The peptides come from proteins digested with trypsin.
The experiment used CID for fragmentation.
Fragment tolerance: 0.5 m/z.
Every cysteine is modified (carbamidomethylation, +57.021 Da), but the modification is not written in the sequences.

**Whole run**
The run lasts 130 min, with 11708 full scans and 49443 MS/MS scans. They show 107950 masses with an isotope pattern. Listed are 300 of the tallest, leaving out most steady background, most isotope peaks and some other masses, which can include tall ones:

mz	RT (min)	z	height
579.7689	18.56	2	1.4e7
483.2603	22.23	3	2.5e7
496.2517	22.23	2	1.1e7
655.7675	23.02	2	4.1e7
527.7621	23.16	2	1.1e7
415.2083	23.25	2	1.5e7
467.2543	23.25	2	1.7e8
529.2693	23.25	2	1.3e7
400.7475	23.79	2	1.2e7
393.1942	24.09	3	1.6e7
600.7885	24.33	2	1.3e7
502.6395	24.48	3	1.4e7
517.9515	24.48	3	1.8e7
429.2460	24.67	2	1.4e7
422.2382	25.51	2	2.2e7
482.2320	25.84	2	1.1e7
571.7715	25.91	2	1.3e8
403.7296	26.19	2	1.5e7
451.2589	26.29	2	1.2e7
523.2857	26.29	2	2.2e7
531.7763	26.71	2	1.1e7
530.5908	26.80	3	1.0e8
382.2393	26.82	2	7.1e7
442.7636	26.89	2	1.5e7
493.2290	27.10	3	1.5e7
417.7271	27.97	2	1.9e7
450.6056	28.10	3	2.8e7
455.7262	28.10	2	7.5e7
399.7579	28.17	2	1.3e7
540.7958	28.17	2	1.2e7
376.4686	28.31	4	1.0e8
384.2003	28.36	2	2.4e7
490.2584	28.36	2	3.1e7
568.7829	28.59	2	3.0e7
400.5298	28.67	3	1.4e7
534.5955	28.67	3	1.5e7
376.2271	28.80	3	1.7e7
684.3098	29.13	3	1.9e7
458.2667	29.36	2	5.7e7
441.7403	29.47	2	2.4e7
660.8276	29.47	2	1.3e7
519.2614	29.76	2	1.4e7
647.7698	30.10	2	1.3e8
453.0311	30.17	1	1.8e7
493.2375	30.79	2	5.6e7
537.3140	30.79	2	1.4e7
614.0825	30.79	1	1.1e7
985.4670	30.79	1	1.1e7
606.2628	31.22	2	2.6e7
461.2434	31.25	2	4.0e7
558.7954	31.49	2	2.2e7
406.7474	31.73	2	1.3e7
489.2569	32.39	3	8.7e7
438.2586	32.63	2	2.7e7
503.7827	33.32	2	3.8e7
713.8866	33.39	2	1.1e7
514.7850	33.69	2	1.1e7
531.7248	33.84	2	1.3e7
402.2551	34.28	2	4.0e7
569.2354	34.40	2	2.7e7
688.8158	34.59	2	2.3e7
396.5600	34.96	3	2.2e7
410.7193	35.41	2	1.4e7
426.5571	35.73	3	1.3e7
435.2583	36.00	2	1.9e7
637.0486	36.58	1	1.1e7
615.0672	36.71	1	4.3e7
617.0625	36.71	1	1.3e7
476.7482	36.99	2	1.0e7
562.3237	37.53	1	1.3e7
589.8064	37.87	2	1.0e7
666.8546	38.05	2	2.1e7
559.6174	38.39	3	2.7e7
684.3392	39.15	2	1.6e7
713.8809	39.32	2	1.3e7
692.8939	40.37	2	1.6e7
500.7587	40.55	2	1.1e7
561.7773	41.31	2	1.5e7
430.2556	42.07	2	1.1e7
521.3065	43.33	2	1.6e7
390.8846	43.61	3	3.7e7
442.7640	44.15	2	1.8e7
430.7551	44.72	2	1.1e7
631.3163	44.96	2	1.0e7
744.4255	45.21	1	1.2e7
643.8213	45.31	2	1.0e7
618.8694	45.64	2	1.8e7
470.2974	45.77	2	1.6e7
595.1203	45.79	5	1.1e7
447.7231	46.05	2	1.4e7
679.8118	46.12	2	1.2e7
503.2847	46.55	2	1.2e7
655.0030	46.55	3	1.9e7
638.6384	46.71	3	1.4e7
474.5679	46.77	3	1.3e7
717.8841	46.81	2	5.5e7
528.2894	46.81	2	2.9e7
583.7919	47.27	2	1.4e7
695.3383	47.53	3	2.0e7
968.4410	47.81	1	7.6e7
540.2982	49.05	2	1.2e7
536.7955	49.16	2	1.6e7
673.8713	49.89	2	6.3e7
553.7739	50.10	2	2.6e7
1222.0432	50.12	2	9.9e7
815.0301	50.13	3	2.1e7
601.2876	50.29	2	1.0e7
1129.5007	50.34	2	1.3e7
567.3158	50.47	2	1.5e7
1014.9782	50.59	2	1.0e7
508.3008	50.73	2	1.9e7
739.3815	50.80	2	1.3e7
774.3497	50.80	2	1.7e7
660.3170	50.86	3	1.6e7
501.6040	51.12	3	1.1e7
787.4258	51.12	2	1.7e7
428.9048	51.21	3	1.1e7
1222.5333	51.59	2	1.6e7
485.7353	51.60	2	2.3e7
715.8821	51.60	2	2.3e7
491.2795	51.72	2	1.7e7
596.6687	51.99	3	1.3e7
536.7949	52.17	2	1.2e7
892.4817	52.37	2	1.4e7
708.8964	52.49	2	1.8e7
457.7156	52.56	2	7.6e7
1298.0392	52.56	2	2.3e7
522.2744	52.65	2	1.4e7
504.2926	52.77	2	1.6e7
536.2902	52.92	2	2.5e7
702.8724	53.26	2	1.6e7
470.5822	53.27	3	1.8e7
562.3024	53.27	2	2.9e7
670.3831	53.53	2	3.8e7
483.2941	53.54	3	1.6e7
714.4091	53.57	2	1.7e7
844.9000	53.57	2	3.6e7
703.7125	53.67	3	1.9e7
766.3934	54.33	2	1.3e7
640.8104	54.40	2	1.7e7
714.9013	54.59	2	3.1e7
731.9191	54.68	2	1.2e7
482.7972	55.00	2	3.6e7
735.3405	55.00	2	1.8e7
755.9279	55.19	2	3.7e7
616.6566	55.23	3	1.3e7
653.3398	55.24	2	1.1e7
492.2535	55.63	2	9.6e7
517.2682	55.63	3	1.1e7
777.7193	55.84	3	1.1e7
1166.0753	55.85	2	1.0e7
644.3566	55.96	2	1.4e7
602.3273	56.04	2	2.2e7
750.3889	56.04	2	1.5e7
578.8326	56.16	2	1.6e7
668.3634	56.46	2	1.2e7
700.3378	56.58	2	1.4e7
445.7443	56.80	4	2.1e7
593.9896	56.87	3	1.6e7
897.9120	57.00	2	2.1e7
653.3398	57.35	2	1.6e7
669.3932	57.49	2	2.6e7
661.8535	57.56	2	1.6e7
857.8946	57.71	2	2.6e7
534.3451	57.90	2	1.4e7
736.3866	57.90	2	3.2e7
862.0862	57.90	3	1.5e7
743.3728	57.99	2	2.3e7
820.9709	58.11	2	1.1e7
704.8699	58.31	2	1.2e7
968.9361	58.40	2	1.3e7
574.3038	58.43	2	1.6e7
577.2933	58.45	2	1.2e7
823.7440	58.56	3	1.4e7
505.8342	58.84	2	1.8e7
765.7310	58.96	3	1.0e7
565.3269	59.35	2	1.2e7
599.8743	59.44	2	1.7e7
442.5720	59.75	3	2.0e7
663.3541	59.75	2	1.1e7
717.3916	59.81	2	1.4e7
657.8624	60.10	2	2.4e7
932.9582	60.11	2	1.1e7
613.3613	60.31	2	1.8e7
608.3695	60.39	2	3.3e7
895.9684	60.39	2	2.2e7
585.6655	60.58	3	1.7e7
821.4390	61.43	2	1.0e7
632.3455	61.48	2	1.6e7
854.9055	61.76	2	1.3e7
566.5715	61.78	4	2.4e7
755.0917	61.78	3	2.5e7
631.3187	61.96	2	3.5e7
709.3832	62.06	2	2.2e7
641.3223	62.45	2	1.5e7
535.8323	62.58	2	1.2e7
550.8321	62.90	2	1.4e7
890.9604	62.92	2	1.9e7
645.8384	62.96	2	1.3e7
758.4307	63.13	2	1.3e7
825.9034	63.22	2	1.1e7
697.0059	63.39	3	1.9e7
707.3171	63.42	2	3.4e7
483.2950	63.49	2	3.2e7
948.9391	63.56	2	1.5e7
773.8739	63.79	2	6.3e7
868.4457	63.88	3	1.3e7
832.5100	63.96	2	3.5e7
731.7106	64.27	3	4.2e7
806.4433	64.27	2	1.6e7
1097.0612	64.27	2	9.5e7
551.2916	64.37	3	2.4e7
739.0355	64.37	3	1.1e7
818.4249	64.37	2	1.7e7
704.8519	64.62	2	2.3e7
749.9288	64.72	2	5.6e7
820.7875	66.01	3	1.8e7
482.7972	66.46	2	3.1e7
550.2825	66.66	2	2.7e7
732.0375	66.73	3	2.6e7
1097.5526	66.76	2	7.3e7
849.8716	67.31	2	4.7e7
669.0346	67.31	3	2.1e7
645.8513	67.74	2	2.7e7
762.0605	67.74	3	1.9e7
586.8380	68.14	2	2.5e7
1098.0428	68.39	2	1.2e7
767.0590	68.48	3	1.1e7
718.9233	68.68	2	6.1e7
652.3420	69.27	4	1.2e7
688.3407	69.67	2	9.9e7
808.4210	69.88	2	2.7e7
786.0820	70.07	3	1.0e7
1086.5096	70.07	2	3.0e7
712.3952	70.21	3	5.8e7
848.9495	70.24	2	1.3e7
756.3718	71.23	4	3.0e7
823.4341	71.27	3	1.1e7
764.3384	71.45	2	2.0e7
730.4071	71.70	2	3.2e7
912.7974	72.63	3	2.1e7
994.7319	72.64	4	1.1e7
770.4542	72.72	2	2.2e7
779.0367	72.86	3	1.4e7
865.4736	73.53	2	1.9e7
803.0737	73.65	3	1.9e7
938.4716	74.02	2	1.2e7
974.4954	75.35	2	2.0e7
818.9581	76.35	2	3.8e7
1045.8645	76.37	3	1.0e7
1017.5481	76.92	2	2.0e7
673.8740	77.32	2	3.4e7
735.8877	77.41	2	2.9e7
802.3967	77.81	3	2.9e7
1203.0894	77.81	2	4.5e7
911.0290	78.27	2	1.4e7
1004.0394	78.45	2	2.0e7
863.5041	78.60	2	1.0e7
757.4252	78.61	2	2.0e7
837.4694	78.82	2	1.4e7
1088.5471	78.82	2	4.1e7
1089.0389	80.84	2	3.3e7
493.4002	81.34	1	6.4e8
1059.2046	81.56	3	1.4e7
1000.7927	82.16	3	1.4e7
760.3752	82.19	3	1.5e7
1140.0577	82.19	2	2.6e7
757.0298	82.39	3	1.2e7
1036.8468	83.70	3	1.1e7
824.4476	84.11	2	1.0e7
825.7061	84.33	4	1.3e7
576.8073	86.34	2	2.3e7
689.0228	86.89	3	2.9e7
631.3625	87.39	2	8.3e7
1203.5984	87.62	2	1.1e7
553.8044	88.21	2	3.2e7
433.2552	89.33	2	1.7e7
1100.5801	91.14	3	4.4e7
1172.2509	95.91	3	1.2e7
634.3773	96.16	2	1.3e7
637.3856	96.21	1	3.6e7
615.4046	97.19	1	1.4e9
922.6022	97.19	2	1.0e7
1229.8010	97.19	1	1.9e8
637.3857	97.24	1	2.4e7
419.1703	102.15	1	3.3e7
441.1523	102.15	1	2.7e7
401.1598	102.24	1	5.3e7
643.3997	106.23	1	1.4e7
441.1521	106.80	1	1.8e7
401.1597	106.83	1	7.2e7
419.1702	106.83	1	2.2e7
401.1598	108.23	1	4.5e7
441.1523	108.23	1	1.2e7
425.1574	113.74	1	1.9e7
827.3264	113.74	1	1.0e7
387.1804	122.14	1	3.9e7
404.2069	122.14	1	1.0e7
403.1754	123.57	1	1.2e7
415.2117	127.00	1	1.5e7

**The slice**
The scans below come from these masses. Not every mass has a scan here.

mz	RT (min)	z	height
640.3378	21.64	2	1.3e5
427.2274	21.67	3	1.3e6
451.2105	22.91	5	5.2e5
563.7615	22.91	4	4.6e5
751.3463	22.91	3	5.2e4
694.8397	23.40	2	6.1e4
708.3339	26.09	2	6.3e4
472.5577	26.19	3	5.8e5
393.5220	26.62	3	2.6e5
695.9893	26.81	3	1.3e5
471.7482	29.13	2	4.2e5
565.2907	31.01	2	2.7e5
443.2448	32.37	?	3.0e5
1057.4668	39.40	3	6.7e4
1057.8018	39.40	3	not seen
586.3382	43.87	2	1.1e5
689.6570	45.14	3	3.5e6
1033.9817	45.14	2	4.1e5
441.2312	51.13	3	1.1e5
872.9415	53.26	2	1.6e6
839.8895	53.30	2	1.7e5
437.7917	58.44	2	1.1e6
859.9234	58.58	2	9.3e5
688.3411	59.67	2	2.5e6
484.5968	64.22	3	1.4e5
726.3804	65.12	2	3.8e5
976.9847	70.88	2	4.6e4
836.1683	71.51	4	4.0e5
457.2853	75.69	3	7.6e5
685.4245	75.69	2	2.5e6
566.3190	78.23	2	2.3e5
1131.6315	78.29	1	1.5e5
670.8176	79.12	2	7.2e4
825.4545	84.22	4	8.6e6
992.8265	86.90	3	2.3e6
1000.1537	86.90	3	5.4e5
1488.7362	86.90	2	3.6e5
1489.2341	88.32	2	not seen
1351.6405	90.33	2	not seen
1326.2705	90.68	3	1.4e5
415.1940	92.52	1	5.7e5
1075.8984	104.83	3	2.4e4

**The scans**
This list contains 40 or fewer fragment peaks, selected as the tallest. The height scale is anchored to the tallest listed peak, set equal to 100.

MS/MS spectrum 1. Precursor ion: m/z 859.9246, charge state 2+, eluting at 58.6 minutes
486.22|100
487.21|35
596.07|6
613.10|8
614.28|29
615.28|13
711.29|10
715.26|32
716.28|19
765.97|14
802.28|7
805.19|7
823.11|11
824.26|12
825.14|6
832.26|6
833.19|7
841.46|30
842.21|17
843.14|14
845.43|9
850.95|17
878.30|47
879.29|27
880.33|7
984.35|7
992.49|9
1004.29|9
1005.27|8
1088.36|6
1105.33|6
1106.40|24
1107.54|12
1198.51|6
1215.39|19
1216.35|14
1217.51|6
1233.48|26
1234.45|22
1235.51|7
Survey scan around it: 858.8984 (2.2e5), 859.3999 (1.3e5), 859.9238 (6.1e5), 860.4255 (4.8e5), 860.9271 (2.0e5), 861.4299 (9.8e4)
Peak labels: 486.22 y4; 614.28 y5 +Q; 715.26 y6 +T; 878.30 y7 +Y; 1106.40 y9 +DI; 765.97 y12++ +YNF; 613.10 b5; 841.46 b7 +DI; 1004.29 b8 +Y; 1105.33 b9 +T; 1233.48 b10 +Q; 596.07 b5-NH3; 711.29 b6-NH3; 824.26 b7-NH3; 1088.36 b9-NH3; 1215.39 b10-H2O; 850.95 prec-H2O++; 487.21 y4 isotope; 615.28 y5 isotope; 716.28 y6 isotope; 825.14 b7-NH3 isotope; 879.29 y7 isotope; 1107.54 y9 isotope; 1216.35 b10-H2O isotope; 1234.45 b10 isotope
Top candidate: STYNFDIYTQPITR (confidence 90%)

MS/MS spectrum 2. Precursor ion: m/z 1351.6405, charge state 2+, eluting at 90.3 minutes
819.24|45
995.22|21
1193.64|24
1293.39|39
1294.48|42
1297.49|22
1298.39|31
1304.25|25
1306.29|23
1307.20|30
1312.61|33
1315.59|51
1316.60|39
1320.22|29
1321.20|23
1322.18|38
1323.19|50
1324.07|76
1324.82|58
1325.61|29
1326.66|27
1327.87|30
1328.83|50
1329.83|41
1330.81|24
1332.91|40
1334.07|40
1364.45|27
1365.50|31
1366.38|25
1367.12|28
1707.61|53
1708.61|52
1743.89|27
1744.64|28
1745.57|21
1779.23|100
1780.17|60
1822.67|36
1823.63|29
Peak labels: 819.24 y7; 1293.39 y13; 1364.45 y14 +A; 1707.61 y17 +PFV; 1822.67 y18 +D; 995.22 b8; 1708.61 y17 isotope; 1823.63 y18 isotope
Top candidate: EFVDYLIDPFVAGTSGGDPESLSMR (confidence 60%); none of these (confidence 40%)

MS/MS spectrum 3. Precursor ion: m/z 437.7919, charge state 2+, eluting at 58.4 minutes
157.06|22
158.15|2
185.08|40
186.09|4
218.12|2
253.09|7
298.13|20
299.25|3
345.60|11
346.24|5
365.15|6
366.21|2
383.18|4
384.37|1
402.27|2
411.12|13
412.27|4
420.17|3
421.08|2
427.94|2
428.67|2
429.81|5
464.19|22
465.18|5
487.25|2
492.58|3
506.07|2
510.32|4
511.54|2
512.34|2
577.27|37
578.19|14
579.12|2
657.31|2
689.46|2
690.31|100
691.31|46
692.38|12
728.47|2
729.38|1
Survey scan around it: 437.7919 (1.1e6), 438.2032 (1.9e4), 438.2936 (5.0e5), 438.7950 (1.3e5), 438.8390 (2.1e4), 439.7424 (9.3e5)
Peak labels: 365.15 y3 +FAK; 464.19 y4 +V; 577.27 y5 +I; 690.31 y6 +L; 345.60 y6++; 402.27 y7++ +L; 185.08 b2 +AL; 298.13 b3 +L; 411.12 b4 +I; 510.32 b5 +V; 657.31 b6 +F; 157.06 a2; 383.18 a4; 428.67 prec-H2O++; 412.27 b4 isotope; 465.18 y4 isotope; 578.19 y5 isotope; 691.31 y6 isotope
Top candidate: ALLIVFAK (confidence 99%)

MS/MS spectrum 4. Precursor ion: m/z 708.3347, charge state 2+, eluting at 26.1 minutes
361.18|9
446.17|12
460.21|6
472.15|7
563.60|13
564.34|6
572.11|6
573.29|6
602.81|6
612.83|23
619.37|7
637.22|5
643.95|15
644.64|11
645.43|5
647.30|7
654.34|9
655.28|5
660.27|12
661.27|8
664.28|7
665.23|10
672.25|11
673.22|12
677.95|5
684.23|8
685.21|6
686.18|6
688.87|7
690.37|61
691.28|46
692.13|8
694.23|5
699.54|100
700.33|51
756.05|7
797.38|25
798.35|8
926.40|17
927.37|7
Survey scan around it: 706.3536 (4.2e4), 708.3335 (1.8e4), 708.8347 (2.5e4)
Peak labels: 361.18 y3 +GER; 460.21 y4 +V; 573.29 y5 +I; 660.27 y6 +S; 797.38 y7 +H; 926.40 y8 +E; 643.95 y11++ +CTV; 472.15 b4-H2O; 699.54 prec-H2O++; 798.35 y7 isotope; 927.37 y8 isotope
Top candidate: ECTVEHSIVGER (confidence 99%)

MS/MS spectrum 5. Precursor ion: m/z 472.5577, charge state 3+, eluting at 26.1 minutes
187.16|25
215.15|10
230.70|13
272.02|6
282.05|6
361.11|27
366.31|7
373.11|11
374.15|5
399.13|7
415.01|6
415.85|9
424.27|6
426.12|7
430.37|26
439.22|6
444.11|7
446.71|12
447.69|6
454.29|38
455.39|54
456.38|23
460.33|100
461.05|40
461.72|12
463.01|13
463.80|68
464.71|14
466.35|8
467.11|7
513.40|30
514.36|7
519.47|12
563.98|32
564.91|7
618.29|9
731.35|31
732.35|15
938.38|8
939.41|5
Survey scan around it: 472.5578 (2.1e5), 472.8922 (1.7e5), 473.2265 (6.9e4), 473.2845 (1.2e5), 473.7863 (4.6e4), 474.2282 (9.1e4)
Peak labels: 361.11 y3 +GER; 460.33 y4 +V; 230.70 y4++; 399.13 y7++ +HSI; 463.80 y8++ +E; 513.40 y9++ +V; 563.98 y10++ +T; 272.02 b2-H2O; 373.11 b3-H2O; 938.38 b8-H2O; 519.47 b9-H2O++; 939.41 b8-H2O isotope
Top candidate: ECTVEHSIVGER (confidence 99%)

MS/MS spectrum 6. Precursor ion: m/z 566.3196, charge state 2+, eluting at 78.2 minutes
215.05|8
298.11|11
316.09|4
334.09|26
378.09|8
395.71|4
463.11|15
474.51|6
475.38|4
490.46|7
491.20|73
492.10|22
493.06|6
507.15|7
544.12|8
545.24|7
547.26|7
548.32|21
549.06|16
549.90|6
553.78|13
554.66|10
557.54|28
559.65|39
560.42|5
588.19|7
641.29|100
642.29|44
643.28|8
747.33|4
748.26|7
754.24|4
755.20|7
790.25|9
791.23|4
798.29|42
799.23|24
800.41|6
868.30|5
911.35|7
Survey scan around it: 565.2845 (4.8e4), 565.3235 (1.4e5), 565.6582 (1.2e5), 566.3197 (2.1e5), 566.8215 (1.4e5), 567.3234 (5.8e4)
Peak labels: 334.09 y3 +LTT; 544.12 y5 +PI; 641.29 y6 +P; 754.24 y7 +L; 215.05 b2 +VD; 378.09 b3 +Y; 491.20 b4 +L; 588.19 b5 +P; 798.29 b7 +PI; 911.35 b8 +L; 316.09 y3-H2O; 463.11 a4; 557.54 prec-H2O++; 492.10 b4 isotope; 642.29 y6 isotope; 799.23 b7 isotope
Top candidate: VDYLPPILTT (confidence 99%)

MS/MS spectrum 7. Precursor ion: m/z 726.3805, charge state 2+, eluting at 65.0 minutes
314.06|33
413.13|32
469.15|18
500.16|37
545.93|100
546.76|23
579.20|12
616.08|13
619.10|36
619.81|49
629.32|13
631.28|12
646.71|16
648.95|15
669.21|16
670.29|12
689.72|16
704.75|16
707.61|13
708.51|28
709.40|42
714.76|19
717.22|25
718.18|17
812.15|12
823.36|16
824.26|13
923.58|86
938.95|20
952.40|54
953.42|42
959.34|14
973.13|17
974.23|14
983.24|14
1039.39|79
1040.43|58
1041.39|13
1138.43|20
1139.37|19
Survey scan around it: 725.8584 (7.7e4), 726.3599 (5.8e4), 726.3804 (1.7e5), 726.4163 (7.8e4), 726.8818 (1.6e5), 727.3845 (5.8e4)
Peak labels: 469.15 y3 +FFR; 952.40 y8; 1039.39 y9 +S; 1138.43 y10 +V; 619.81 y11++ +V; 314.06 b3 +DVV; 413.13 b4 +V; 500.16 b5 +S; 579.20 b6-H2O; 717.22 prec-H2O++; 953.42 y8 isotope; 1040.43 y9 isotope
Top candidate: DVVVSPETGVFFR (confidence 98%)

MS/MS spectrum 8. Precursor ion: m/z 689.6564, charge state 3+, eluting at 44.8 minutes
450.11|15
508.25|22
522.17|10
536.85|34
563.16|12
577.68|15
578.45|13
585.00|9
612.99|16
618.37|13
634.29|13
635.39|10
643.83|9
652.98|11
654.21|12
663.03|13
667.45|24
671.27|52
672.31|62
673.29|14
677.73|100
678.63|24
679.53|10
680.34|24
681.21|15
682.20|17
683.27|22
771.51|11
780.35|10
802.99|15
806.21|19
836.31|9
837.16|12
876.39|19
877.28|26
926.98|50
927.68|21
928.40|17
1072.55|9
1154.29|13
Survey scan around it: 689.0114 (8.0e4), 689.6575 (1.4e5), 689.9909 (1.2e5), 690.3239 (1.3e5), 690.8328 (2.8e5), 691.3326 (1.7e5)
Peak labels: 508.25 y4; 671.27 y5 +Y; 802.99 y13++; 876.39 y14++ +F; 926.98 y15++ +T; 634.29 b11++; 780.35 b13++ +EY; 771.51 b13-H2O++
Top candidate: LTTFEDSEKESEYGYIR (confidence 90%)

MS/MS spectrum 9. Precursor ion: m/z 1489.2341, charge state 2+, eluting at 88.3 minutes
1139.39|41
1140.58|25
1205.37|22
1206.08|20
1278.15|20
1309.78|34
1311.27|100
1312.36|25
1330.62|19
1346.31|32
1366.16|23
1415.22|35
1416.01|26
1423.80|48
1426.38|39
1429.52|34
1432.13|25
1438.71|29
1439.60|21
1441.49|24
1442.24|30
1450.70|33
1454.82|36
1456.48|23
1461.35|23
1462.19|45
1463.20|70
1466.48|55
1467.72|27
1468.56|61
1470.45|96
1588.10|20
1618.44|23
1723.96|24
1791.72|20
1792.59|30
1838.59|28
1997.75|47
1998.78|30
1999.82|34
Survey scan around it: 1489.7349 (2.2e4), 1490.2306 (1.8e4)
Peak labels: 1139.39 y9; 1309.78 y11 +AV; 1438.71 y12 +E; 1997.75 y17; 1206.08 y22++; 1311.27 y24++ +PL; 1468.56 b15; 1838.59 b19; 1140.58 y9 isotope; 1439.60 y12 isotope; 1998.78 y17 isotope
Top candidate: AGEVPLVGN[+0.9840]AAPDFEAEAVFDQEFINVK (confidence 55%); AGEVPLVGNAAPDFEAEAVFDQEFINVK picked at isotope +1 (confidence 5%); none of these (confidence 40%)

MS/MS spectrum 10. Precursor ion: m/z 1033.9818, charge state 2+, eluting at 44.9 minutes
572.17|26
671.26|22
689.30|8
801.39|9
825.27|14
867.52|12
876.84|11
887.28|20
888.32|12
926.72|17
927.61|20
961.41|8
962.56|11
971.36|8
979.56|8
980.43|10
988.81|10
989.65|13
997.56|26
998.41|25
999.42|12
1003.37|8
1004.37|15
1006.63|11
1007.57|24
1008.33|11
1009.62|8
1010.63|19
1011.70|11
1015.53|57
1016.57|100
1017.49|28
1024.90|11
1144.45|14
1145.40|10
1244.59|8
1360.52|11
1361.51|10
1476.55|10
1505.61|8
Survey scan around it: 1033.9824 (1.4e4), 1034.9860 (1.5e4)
The same neutral mass as scan 8, at another charge and at about the same time. Recurring here: scan 8's y5, y14++ and y15++.
Peak labels: 671.26 y5; 887.28 y7 +SE; 1016.57 y8 +E; 1144.45 y9 +K; 1360.52 y11 +SE; 876.84 y14++ +FED; 926.72 y15++ +T; 689.30 b6-H2O; 1024.90 prec-H2O++; 888.32 y7 isotope; 1017.49 y8 isotope; 1145.40 y9 isotope; 1361.51 y11 isotope
Top candidate: LTTFEDSEKESEYGYIR (confidence 90%)

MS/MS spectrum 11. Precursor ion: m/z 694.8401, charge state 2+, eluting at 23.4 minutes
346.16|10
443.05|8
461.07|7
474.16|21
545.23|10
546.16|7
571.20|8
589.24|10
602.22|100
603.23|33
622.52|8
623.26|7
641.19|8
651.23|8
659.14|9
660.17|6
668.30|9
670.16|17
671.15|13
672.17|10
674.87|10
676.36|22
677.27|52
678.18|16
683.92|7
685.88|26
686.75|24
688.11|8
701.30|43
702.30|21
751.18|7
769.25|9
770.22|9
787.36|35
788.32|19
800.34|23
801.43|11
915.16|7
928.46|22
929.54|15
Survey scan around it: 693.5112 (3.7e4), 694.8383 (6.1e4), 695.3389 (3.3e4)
Peak labels: 346.16 y3 +GNR; 474.16 y4 +Q; 545.23 y5 +A; 602.22 y6 +G; 701.30 y7 +V; 800.34 y8 +V; 928.46 y9 +Q; 623.26 y12++ +GCV; 461.07 b5; 589.24 b6 +Q; 688.11 b7 +V; 787.36 b8 +V; 443.05 b5-H2O; 571.20 b6-H2O; 670.16 b7-H2O; 769.25 b8-H2O; 685.88 prec-H2O++; 603.23 y6 isotope; 702.30 y7 isotope; 788.32 b8 isotope; 801.43 y8 isotope; 929.54 y9 isotope
Top candidate: GSGCVQVVGAQGNR (confidence 99%)

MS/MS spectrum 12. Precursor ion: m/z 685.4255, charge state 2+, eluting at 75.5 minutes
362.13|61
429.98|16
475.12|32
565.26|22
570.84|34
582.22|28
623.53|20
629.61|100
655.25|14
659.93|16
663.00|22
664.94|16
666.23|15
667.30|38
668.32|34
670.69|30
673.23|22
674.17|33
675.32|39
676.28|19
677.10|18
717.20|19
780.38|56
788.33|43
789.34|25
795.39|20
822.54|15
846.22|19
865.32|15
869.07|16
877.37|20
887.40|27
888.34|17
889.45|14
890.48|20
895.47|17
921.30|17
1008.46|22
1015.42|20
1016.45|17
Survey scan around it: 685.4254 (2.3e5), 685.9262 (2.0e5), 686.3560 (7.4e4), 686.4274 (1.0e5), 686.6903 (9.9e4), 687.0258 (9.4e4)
Peak labels: 362.13 y3 +SQK; 475.12 y4 +I; 675.32 y6 +TV; 788.33 y7 +L; 887.40 y8 +V; 1015.42 y9 +Q; 582.22 b6; 895.47 b9 +LTV; 1008.46 b10 +I; 565.26 b6-NH3; 877.37 b9-H2O; 789.34 y7 isotope; 888.34 y8 isotope
Top candidate: LGIAQVLTVISQK (confidence 99%)

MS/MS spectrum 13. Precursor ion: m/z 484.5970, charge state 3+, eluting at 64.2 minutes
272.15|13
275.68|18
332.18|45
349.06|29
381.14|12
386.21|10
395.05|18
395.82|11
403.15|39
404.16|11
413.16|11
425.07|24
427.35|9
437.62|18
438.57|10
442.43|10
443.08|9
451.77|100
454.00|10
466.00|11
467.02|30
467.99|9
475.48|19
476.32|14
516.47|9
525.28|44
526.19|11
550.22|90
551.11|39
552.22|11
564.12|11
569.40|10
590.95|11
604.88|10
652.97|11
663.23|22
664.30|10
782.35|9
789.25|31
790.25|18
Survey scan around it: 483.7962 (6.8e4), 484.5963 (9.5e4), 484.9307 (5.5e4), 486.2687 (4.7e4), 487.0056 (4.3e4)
Peak labels: 272.15 y2 +PR; 403.15 y3 +M; 550.22 y4 +F; 275.68 y4++; 663.23 y5 +I; 332.18 y5++; 789.25 b7; 451.77 b8++ +I; 525.28 b9++ +F; 590.95 b10++ +M; 386.21 b7-H2O++ or y3-NH3; 404.16 y3 isotope; 551.11 y4 isotope; 664.30 y5 isotope; 790.25 b7 isotope
Top candidate: TKLDMSIIFMPR (confidence 85%); none of these (confidence 15%)

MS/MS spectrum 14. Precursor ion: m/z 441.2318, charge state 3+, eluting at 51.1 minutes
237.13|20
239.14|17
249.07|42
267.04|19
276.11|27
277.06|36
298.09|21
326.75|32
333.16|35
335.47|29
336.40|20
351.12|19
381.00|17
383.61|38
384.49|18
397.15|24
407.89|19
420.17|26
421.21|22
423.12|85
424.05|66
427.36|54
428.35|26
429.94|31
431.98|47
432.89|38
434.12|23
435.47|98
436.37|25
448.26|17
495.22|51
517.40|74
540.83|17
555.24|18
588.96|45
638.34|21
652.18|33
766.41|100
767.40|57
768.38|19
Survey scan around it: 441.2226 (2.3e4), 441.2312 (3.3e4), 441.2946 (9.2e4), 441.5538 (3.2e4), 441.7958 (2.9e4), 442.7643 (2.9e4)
Peak labels: 333.16 y2 +WK; 448.26 y3 +D; 652.18 y5 +GF; 326.75 y5++; 420.17 y7++ +DA; 540.83 y9++ +LE; 495.22 b9++; 435.47 prec-H2O+++
Top candidate: IKLEDAGFDWK (confidence 98%)

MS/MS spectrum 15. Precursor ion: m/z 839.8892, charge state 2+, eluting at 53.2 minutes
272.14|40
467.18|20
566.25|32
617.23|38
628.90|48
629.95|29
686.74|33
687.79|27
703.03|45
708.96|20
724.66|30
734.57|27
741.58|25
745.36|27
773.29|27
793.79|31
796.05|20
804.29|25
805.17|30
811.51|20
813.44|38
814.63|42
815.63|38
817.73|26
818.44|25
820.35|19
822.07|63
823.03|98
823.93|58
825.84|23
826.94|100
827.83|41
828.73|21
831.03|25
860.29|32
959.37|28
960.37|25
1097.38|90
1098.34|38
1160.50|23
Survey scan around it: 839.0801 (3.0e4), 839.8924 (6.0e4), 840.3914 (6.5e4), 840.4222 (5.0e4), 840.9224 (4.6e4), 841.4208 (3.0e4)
Peak labels: 272.14 y2 +PR; 745.36 y6; 860.29 y7 +D; 959.37 y8 +V; 1160.50 b10-NH3; 831.03 prec-H2O++
Top candidate: LVTENYVDGWDDPR (confidence 90%)

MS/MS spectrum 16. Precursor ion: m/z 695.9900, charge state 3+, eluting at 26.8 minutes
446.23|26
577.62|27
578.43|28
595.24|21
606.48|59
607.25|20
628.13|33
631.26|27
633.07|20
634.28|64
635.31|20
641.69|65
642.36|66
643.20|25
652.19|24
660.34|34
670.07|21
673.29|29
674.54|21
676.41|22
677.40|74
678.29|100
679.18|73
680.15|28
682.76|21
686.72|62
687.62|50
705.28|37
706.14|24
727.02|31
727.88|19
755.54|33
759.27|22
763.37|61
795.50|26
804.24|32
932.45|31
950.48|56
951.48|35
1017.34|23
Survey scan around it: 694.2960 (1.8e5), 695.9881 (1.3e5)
Peak labels: 446.23 y4; 634.28 y6 +GM; 705.28 y7 +A; 804.24 y8 +V; 932.45 y10 +GA; 1017.34 b9; 577.62 b10++ +H; 606.48 b11++ +G; 641.69 b12++ +A; 727.02 b14++ +VA; 755.54 b15++ +G; 682.76 b13-NH3++ or b13-H2O++; 635.31 y6 isotope
Top candidate: RGTNECGIEHGAVAGMPSSR (confidence 90%)

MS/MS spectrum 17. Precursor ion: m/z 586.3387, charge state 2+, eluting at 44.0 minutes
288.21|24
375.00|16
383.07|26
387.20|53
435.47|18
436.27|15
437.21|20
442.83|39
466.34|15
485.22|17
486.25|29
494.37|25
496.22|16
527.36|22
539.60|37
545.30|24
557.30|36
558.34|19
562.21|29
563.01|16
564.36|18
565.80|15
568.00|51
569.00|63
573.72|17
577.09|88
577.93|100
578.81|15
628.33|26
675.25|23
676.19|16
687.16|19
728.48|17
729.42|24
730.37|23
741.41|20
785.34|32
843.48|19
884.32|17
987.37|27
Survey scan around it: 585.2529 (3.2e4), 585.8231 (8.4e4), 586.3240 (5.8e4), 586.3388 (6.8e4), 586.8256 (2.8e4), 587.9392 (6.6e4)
Peak labels: 288.21 y2 +LR; 387.20 y3 +V; 486.25 y4 +V; 557.30 y5 +A; 628.33 y6 +A; 729.42 y7 +T; 987.37 y9 +EE; 494.37 y9++; 785.34 b8; 884.32 b9 +V; 577.09 prec-H2O++
Top candidate: AIEETAAVVLR (confidence 99%)

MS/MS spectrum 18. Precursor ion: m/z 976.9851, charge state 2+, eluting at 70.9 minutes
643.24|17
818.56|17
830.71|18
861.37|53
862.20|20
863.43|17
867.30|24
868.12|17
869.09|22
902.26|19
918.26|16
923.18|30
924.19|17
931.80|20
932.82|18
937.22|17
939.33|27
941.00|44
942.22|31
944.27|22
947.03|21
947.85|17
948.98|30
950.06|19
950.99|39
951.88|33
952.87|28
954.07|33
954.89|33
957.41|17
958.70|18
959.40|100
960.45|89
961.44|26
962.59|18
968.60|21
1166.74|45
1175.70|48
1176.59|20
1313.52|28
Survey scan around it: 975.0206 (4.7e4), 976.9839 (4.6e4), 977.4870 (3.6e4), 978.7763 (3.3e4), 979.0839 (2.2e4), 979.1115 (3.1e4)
Peak labels: none made
Top candidate: not identified

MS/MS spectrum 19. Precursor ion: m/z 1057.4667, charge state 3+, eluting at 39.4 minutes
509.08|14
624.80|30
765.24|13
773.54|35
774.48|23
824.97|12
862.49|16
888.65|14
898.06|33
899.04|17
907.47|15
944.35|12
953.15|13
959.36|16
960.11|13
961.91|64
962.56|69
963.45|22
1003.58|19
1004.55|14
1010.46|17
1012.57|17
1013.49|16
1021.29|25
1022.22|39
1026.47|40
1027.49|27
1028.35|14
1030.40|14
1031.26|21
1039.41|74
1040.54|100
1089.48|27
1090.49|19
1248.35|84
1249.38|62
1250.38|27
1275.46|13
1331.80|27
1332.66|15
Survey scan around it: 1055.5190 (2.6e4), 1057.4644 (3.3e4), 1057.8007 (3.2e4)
Peak labels: 509.08 y4; 1248.35 y11; 888.65 y16++; 765.24 b7; 862.49 b16++; 898.06 b17++ +A; 961.91 b18++ +Q; 1010.46 b19++ +P; 1331.80 b25++; 624.80 y11++ or b12-H2O++; 953.15 y17++ or b18-H2O++; 1249.38 y11 isotope
Top candidate: SHQIIGESAEDVEAEQAQPANEDNVCDSK (confidence 90%)

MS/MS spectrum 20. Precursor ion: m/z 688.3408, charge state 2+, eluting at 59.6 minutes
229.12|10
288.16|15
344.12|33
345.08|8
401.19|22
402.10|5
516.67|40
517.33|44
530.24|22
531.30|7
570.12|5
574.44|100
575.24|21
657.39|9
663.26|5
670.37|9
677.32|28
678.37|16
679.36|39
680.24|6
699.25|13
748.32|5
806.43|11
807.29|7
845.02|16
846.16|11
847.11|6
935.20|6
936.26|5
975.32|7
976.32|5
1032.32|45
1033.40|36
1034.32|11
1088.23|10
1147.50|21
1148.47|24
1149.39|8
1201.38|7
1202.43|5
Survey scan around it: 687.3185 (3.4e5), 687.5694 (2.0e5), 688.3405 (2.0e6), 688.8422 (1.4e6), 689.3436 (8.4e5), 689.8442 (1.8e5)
Peak labels: 288.16 y2 +LR; 401.19 y3 +I; 530.24 y4 +E; 677.32 y5 +F; 806.43 y6 +E; 1032.32 y8 +PE; 516.67 y8++; 1147.50 y9 +D; 574.44 y9++; 229.12 b2 +ID; 344.12 b3 +D; 570.12 b5 +PE; 699.25 b6 +E; 975.32 b8 +FE; 1201.38 b10 +IL; 679.36 prec-H2O++; 402.10 y3 isotope; 531.30 y4 isotope; 678.37 y5 isotope; 807.29 y6 isotope; 1033.40 y8 isotope; 1202.43 b10 isotope
Top candidate: IDDPEEFEILR (confidence 99%)

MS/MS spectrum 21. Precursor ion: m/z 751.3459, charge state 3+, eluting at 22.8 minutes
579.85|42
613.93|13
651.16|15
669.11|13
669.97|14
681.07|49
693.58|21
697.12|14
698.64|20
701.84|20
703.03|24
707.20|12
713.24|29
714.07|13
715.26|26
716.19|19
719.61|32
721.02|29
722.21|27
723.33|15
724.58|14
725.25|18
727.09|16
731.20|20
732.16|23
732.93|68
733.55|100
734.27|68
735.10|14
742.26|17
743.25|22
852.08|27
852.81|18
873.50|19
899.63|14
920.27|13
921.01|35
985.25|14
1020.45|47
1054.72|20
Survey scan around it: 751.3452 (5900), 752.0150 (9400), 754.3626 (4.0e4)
Peak labels: 579.85 y9++; 701.84 y11++ +PF; 852.08 y14++ +GDK; 985.25 y16++ +EH; 1020.45 y17++ +A; 681.07 y17+++; 725.25 b13++
Top candidate: VLAEHGDKPFPEQCAHCEK (confidence 90%)

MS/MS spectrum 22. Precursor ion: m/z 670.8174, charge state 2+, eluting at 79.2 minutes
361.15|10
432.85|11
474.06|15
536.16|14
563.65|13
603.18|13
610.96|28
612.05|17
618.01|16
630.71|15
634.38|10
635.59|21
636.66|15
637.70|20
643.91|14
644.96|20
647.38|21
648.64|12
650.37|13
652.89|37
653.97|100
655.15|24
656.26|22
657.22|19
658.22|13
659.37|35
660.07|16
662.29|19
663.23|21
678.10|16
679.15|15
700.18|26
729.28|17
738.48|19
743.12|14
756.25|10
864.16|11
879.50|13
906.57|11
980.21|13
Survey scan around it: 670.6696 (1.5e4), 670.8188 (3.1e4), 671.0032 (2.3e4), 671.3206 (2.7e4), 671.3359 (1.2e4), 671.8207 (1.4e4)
Peak labels: 361.15 y3 +EGR; 474.06 y4 +L; 678.10 y6 +GF; 864.16 y7 +W; 432.85 y7++; 563.65 y9++ +FD; 663.23 b5; 980.21 b8 +GFL; 603.18 y5-H2O
Top candidate: VDFDWGFLEGR (confidence 99%)

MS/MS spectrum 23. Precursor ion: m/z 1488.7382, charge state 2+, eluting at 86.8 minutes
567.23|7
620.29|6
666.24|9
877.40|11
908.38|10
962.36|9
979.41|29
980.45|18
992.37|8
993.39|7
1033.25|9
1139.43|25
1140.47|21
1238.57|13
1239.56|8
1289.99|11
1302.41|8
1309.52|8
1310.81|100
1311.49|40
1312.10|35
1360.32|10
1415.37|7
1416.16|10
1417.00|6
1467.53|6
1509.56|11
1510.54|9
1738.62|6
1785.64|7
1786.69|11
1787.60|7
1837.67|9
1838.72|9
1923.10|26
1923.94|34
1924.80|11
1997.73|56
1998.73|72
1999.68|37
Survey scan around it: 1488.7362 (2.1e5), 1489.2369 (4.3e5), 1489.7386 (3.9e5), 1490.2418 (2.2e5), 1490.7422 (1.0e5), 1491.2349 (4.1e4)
Peak labels: 620.29 y5; 877.40 y7 +QE; 992.37 y8 +D; 1139.43 y9 +F; 1238.57 y10 +V; 1309.52 y11 +A; 1509.56 y13 +AE; 1785.64 y15 +FE; 1997.73 y17 +PD; 1310.81 y24++; 1360.32 y25++ +V; 567.23 b6; 666.24 b7 +V; 908.38 b10 +GNA; 979.41 b11 +A; 1467.53 b15; 1738.62 b18 +AEA; 1837.67 b19 +V; 962.36 b11-NH3; 980.45 b11 isotope; 1140.47 y9 isotope; 1239.56 y10 isotope; 1510.54 y13 isotope; 1838.72 b19 isotope; 1998.73 y17 isotope
Top candidate: AGEVPLVGNAAPDFEAEAVFDQEFINVK (confidence 99%)

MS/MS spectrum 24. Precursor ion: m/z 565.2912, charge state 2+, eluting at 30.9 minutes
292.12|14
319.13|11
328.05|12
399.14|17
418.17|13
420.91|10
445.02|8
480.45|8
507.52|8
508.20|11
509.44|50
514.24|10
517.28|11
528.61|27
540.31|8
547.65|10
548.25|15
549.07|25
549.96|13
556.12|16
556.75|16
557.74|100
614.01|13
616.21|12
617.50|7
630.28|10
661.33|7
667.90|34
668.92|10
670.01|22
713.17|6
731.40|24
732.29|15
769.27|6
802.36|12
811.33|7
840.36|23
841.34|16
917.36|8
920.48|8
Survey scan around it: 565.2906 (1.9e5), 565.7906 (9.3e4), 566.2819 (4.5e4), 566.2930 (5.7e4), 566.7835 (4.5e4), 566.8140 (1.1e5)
Peak labels: 319.13 y3 +ATK; 418.17 y4 +V; 517.28 y5 +V; 616.21 y6 +V; 731.40 y7 +D; 802.36 y8 +A; 917.36 y9 +D; 328.05 b3 +DPD; 399.14 b4 +A; 514.24 b5 +D; 811.33 b8 +VVV; 556.12 prec-H2O++; 732.29 y7 isotope
Top candidate: DPDADVVVATK (confidence 99%)

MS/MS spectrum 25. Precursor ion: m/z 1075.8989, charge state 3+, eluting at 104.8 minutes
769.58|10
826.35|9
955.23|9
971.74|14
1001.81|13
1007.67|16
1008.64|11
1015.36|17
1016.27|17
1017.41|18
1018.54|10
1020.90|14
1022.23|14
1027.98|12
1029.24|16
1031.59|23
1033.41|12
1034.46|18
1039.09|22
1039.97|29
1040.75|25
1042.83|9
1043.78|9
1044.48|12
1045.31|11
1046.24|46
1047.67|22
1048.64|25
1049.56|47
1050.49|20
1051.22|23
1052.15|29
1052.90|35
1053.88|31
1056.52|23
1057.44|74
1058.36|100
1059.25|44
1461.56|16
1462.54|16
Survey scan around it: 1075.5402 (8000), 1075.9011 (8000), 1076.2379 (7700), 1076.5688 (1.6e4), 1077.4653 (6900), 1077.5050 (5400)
Peak labels: none made
Top candidate: no confident match

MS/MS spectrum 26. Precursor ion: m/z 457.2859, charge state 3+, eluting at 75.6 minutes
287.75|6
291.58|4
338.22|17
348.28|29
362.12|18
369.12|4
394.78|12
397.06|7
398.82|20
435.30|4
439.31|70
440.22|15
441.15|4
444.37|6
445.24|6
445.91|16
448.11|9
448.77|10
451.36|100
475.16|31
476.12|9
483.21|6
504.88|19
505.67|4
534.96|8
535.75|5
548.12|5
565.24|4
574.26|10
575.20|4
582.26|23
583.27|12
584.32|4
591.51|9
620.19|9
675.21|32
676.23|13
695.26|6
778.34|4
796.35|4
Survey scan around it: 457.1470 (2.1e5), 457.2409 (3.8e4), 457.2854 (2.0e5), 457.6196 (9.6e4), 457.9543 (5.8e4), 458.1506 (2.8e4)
Same neutral mass as scan 12, in a different charge state and at about the same time. The peaks in common include scan 12's b6, y3, y4 and y6.
Peak labels: 362.12 y3 +SQK; 475.16 y4 +I; 574.26 y5 +V; 287.75 y5++; 675.21 y6 +T; 338.22 y6++; 394.78 y7++ +L; 444.37 y8++ +V; 483.21 b5; 582.26 b6 +V; 291.58 b6++; 695.26 b7 +L; 348.28 b7++; 796.35 b8 +T; 398.82 b8++; 448.77 b9++ +V; 504.88 b10++ +I; 435.30 y8-H2O++; 534.96 y10-H2O++; 591.51 y11-H2O++; 565.24 b6-NH3; 778.34 b8-H2O; 439.31 b9-H2O++; 451.36 prec-H2O+++; 476.12 y4 isotope; 575.20 y5 isotope; 583.27 b6 isotope; 676.23 y6 isotope
Top candidate: LGIAQVLTVISQK (confidence 99%)

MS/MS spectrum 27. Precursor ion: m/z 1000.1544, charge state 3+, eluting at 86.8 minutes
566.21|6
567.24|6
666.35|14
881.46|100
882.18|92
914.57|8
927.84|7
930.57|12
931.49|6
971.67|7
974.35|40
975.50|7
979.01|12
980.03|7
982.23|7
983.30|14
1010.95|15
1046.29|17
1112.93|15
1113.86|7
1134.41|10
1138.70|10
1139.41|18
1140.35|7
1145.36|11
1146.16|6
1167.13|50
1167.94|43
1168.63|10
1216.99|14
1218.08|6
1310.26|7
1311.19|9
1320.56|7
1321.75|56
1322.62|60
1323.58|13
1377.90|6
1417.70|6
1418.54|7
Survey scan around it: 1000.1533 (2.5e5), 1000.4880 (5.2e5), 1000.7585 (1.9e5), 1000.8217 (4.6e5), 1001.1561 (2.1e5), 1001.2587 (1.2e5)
Peak labels: 1139.41 y9; 1010.95 y17++; 1046.29 y18++ +A; 1138.70 y20++ +NA; 1167.13 y21++ +G; 1216.99 y22++ +V; 1321.75 y24++ +PL; 567.24 b6; 666.35 b7 +V; 930.57 b19++; 1311.19 b25-H2O++; 1417.70 b27-H2O++; 1140.35 y9 isotope
Top candidate: AGEVPLVGNAAPDFEAEAVFDQEFINVK and a sodium ion in place of a proton (+21.982 Da), position not fixed by the fragments (confidence 40%); none of these (confidence 60%)

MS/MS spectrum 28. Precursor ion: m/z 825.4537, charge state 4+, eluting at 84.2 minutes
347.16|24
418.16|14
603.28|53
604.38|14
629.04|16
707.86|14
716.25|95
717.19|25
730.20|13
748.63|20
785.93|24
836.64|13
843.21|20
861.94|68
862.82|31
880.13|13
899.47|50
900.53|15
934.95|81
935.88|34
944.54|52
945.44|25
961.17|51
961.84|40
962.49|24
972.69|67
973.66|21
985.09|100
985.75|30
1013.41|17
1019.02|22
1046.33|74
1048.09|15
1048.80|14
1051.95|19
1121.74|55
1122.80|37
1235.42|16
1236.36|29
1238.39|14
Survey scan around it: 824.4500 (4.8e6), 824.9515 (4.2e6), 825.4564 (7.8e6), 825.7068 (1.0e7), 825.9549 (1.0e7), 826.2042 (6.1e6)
Peak labels: 347.16 y3 +TVK; 418.16 y4 +A; 603.28 y6 +NA; 716.25 y7 +I; 944.54 y9 +DI; 836.64 y15++; 880.13 y16++ +S; 972.69 y19++ +GGA; 1238.39 y24++; 629.04 b12++; 934.95 b19++; 1048.09 b21++ +PE; 1121.74 b22++ +F; 785.93 b23+++ +I; 1235.42 b24++ +D; 899.47 b26+++ +II; 961.17 b28+++ +NA; 985.09 b29+++ +A; 861.94 b25+++ or b18-H2O++; 604.38 y6 isotope; 717.19 y7 isotope; 945.44 y9 isotope
Top candidate: ELAAKPDVDGFLVGGASLKPEFIDIINAATVK (confidence 99%)

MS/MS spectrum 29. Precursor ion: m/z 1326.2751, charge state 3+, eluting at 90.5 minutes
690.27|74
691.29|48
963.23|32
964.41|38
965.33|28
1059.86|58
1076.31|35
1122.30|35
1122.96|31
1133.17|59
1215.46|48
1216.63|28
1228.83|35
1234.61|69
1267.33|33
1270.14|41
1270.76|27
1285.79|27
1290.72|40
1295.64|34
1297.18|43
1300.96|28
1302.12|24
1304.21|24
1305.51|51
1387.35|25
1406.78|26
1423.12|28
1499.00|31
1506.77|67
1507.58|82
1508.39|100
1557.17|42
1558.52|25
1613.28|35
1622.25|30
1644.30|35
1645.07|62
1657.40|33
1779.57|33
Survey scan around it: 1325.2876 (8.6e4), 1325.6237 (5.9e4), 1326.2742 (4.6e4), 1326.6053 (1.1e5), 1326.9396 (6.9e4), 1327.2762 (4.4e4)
Peak labels: none made
Top candidate: unidentified

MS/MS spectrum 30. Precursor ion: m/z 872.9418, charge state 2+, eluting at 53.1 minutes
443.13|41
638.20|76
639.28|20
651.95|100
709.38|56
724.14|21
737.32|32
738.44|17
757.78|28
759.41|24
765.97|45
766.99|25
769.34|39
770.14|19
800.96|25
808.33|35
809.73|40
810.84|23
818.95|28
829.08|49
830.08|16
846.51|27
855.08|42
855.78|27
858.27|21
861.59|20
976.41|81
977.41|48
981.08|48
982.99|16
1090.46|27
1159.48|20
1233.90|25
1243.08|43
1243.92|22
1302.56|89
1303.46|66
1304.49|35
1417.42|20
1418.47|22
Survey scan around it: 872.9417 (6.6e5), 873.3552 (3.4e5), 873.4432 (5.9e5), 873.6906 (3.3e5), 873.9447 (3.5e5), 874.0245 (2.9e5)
Peak labels: 638.20 y5; 737.32 y6 +V; 808.33 y7 +A; 976.41 y9 +PA; 1090.46 y10 +N; 1302.56 y12 +PD; 651.95 y12++; 709.38 y13++ +D; 765.97 y14++ +I; 443.13 b4; 769.34 b7 +PDN; 639.28 y5 isotope; 738.44 y6 isotope; 977.41 y9 isotope; 1303.46 y12 isotope
Top candidate: ITIDPDNPAAVEQYAK (confidence 99%)

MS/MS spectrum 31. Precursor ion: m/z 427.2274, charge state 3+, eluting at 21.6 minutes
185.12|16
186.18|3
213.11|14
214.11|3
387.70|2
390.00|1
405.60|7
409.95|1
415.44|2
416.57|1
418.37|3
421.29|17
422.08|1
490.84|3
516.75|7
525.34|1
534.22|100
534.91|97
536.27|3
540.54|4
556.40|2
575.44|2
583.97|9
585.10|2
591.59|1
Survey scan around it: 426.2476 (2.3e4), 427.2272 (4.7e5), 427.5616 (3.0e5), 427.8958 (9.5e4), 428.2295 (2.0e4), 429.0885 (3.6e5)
Peak labels: 418.37 y3 +DRK; 490.84 y9++; 534.22 y10++ +S; 583.97 y11++ +V; 213.11 b2 +LV; 185.12 a2; 421.29 prec-H2O+++
Top candidate: LVSMATTSADRK (confidence 90%)

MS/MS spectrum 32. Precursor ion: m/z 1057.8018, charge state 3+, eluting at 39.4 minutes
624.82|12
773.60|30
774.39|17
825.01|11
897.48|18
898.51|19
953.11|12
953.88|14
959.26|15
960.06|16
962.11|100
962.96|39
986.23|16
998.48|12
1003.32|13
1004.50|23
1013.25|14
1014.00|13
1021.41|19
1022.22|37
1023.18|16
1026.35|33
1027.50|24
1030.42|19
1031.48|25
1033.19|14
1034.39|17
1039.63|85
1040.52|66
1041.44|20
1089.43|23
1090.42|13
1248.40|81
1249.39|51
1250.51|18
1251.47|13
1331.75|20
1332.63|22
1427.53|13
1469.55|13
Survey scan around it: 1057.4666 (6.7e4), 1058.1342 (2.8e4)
Peak labels: 1248.40 y11; 962.11 b18++; 1331.75 b25++; 1469.55 b27++ +CD; 624.82 y11++ or b12-H2O++; 953.11 y17++ or b18-H2O++; 1249.39 y11 isotope
Top candidate: SHQIIGESAEDVEAEQAQPANEDNVCDSK picked at isotope +1 (confidence 60%); none of these (confidence 40%)

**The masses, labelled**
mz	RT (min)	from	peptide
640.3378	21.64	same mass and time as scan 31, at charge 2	LVSMATTSADRK
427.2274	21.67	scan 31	LVSMATTSADRK
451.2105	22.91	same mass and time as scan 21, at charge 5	VLAEHGDKPFPEQCAHCEK
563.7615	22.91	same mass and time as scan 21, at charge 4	VLAEHGDKPFPEQCAHCEK
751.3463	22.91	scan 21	VLAEHGDKPFPEQCAHCEK
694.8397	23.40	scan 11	GSGCVQVVGAQGNR
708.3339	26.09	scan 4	ECTVEHSIVGER
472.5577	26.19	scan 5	ECTVEHSIVGER
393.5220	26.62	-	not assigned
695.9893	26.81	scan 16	RGTNECGIEHGAVAGMPSSR
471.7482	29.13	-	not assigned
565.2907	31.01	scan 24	DPDADVVVATK
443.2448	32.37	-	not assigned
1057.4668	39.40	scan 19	SHQIIGESAEDVEAEQAQPANEDNVCDSK
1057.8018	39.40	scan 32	SHQIIGESAEDVEAEQAQPANEDNVCDSK picked at isotope +1 (uncertain)
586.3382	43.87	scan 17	AIEETAAVVLR
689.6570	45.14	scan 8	LTTFEDSEKESEYGYIR
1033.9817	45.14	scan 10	LTTFEDSEKESEYGYIR
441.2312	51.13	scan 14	IKLEDAGFDWK
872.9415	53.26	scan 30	ITIDPDNPAAVEQYAK
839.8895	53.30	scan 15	LVTENYVDGWDDPR
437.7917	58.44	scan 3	ALLIVFAK
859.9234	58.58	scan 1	STYNFDIYTQPITR
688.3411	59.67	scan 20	IDDPEEFEILR
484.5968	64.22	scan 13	TKLDMSIIFMPR
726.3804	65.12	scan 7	DVVVSPETGVFFR
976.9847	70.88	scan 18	not assigned
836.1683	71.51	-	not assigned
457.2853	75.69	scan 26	LGIAQVLTVISQK
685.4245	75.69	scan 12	LGIAQVLTVISQK
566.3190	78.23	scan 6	VDYLPPILTT
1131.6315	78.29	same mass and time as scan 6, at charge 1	VDYLPPILTT
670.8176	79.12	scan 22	VDFDWGFLEGR
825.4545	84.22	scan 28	ELAAKPDVDGFLVGGASLKPEFIDIINAATVK
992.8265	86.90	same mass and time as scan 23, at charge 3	AGEVPLVGNAAPDFEAEAVFDQEFINVK
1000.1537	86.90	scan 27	AGEVPLVGNAAPDFEAEAVFDQEFINVK with a sodium ion in place of a proton (+21.982 Da) (unlocalised) (only a guess)
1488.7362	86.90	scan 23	AGEVPLVGNAAPDFEAEAVFDQEFINVK
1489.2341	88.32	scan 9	AGEVPLVGN[+0.9840]AAPDFEAEAVFDQEFINVK (uncertain)
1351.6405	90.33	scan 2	EFVDYLIDPFVAGTSGGDPESLSMR (uncertain)
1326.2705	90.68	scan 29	not assigned
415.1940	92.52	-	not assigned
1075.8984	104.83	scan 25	not assigned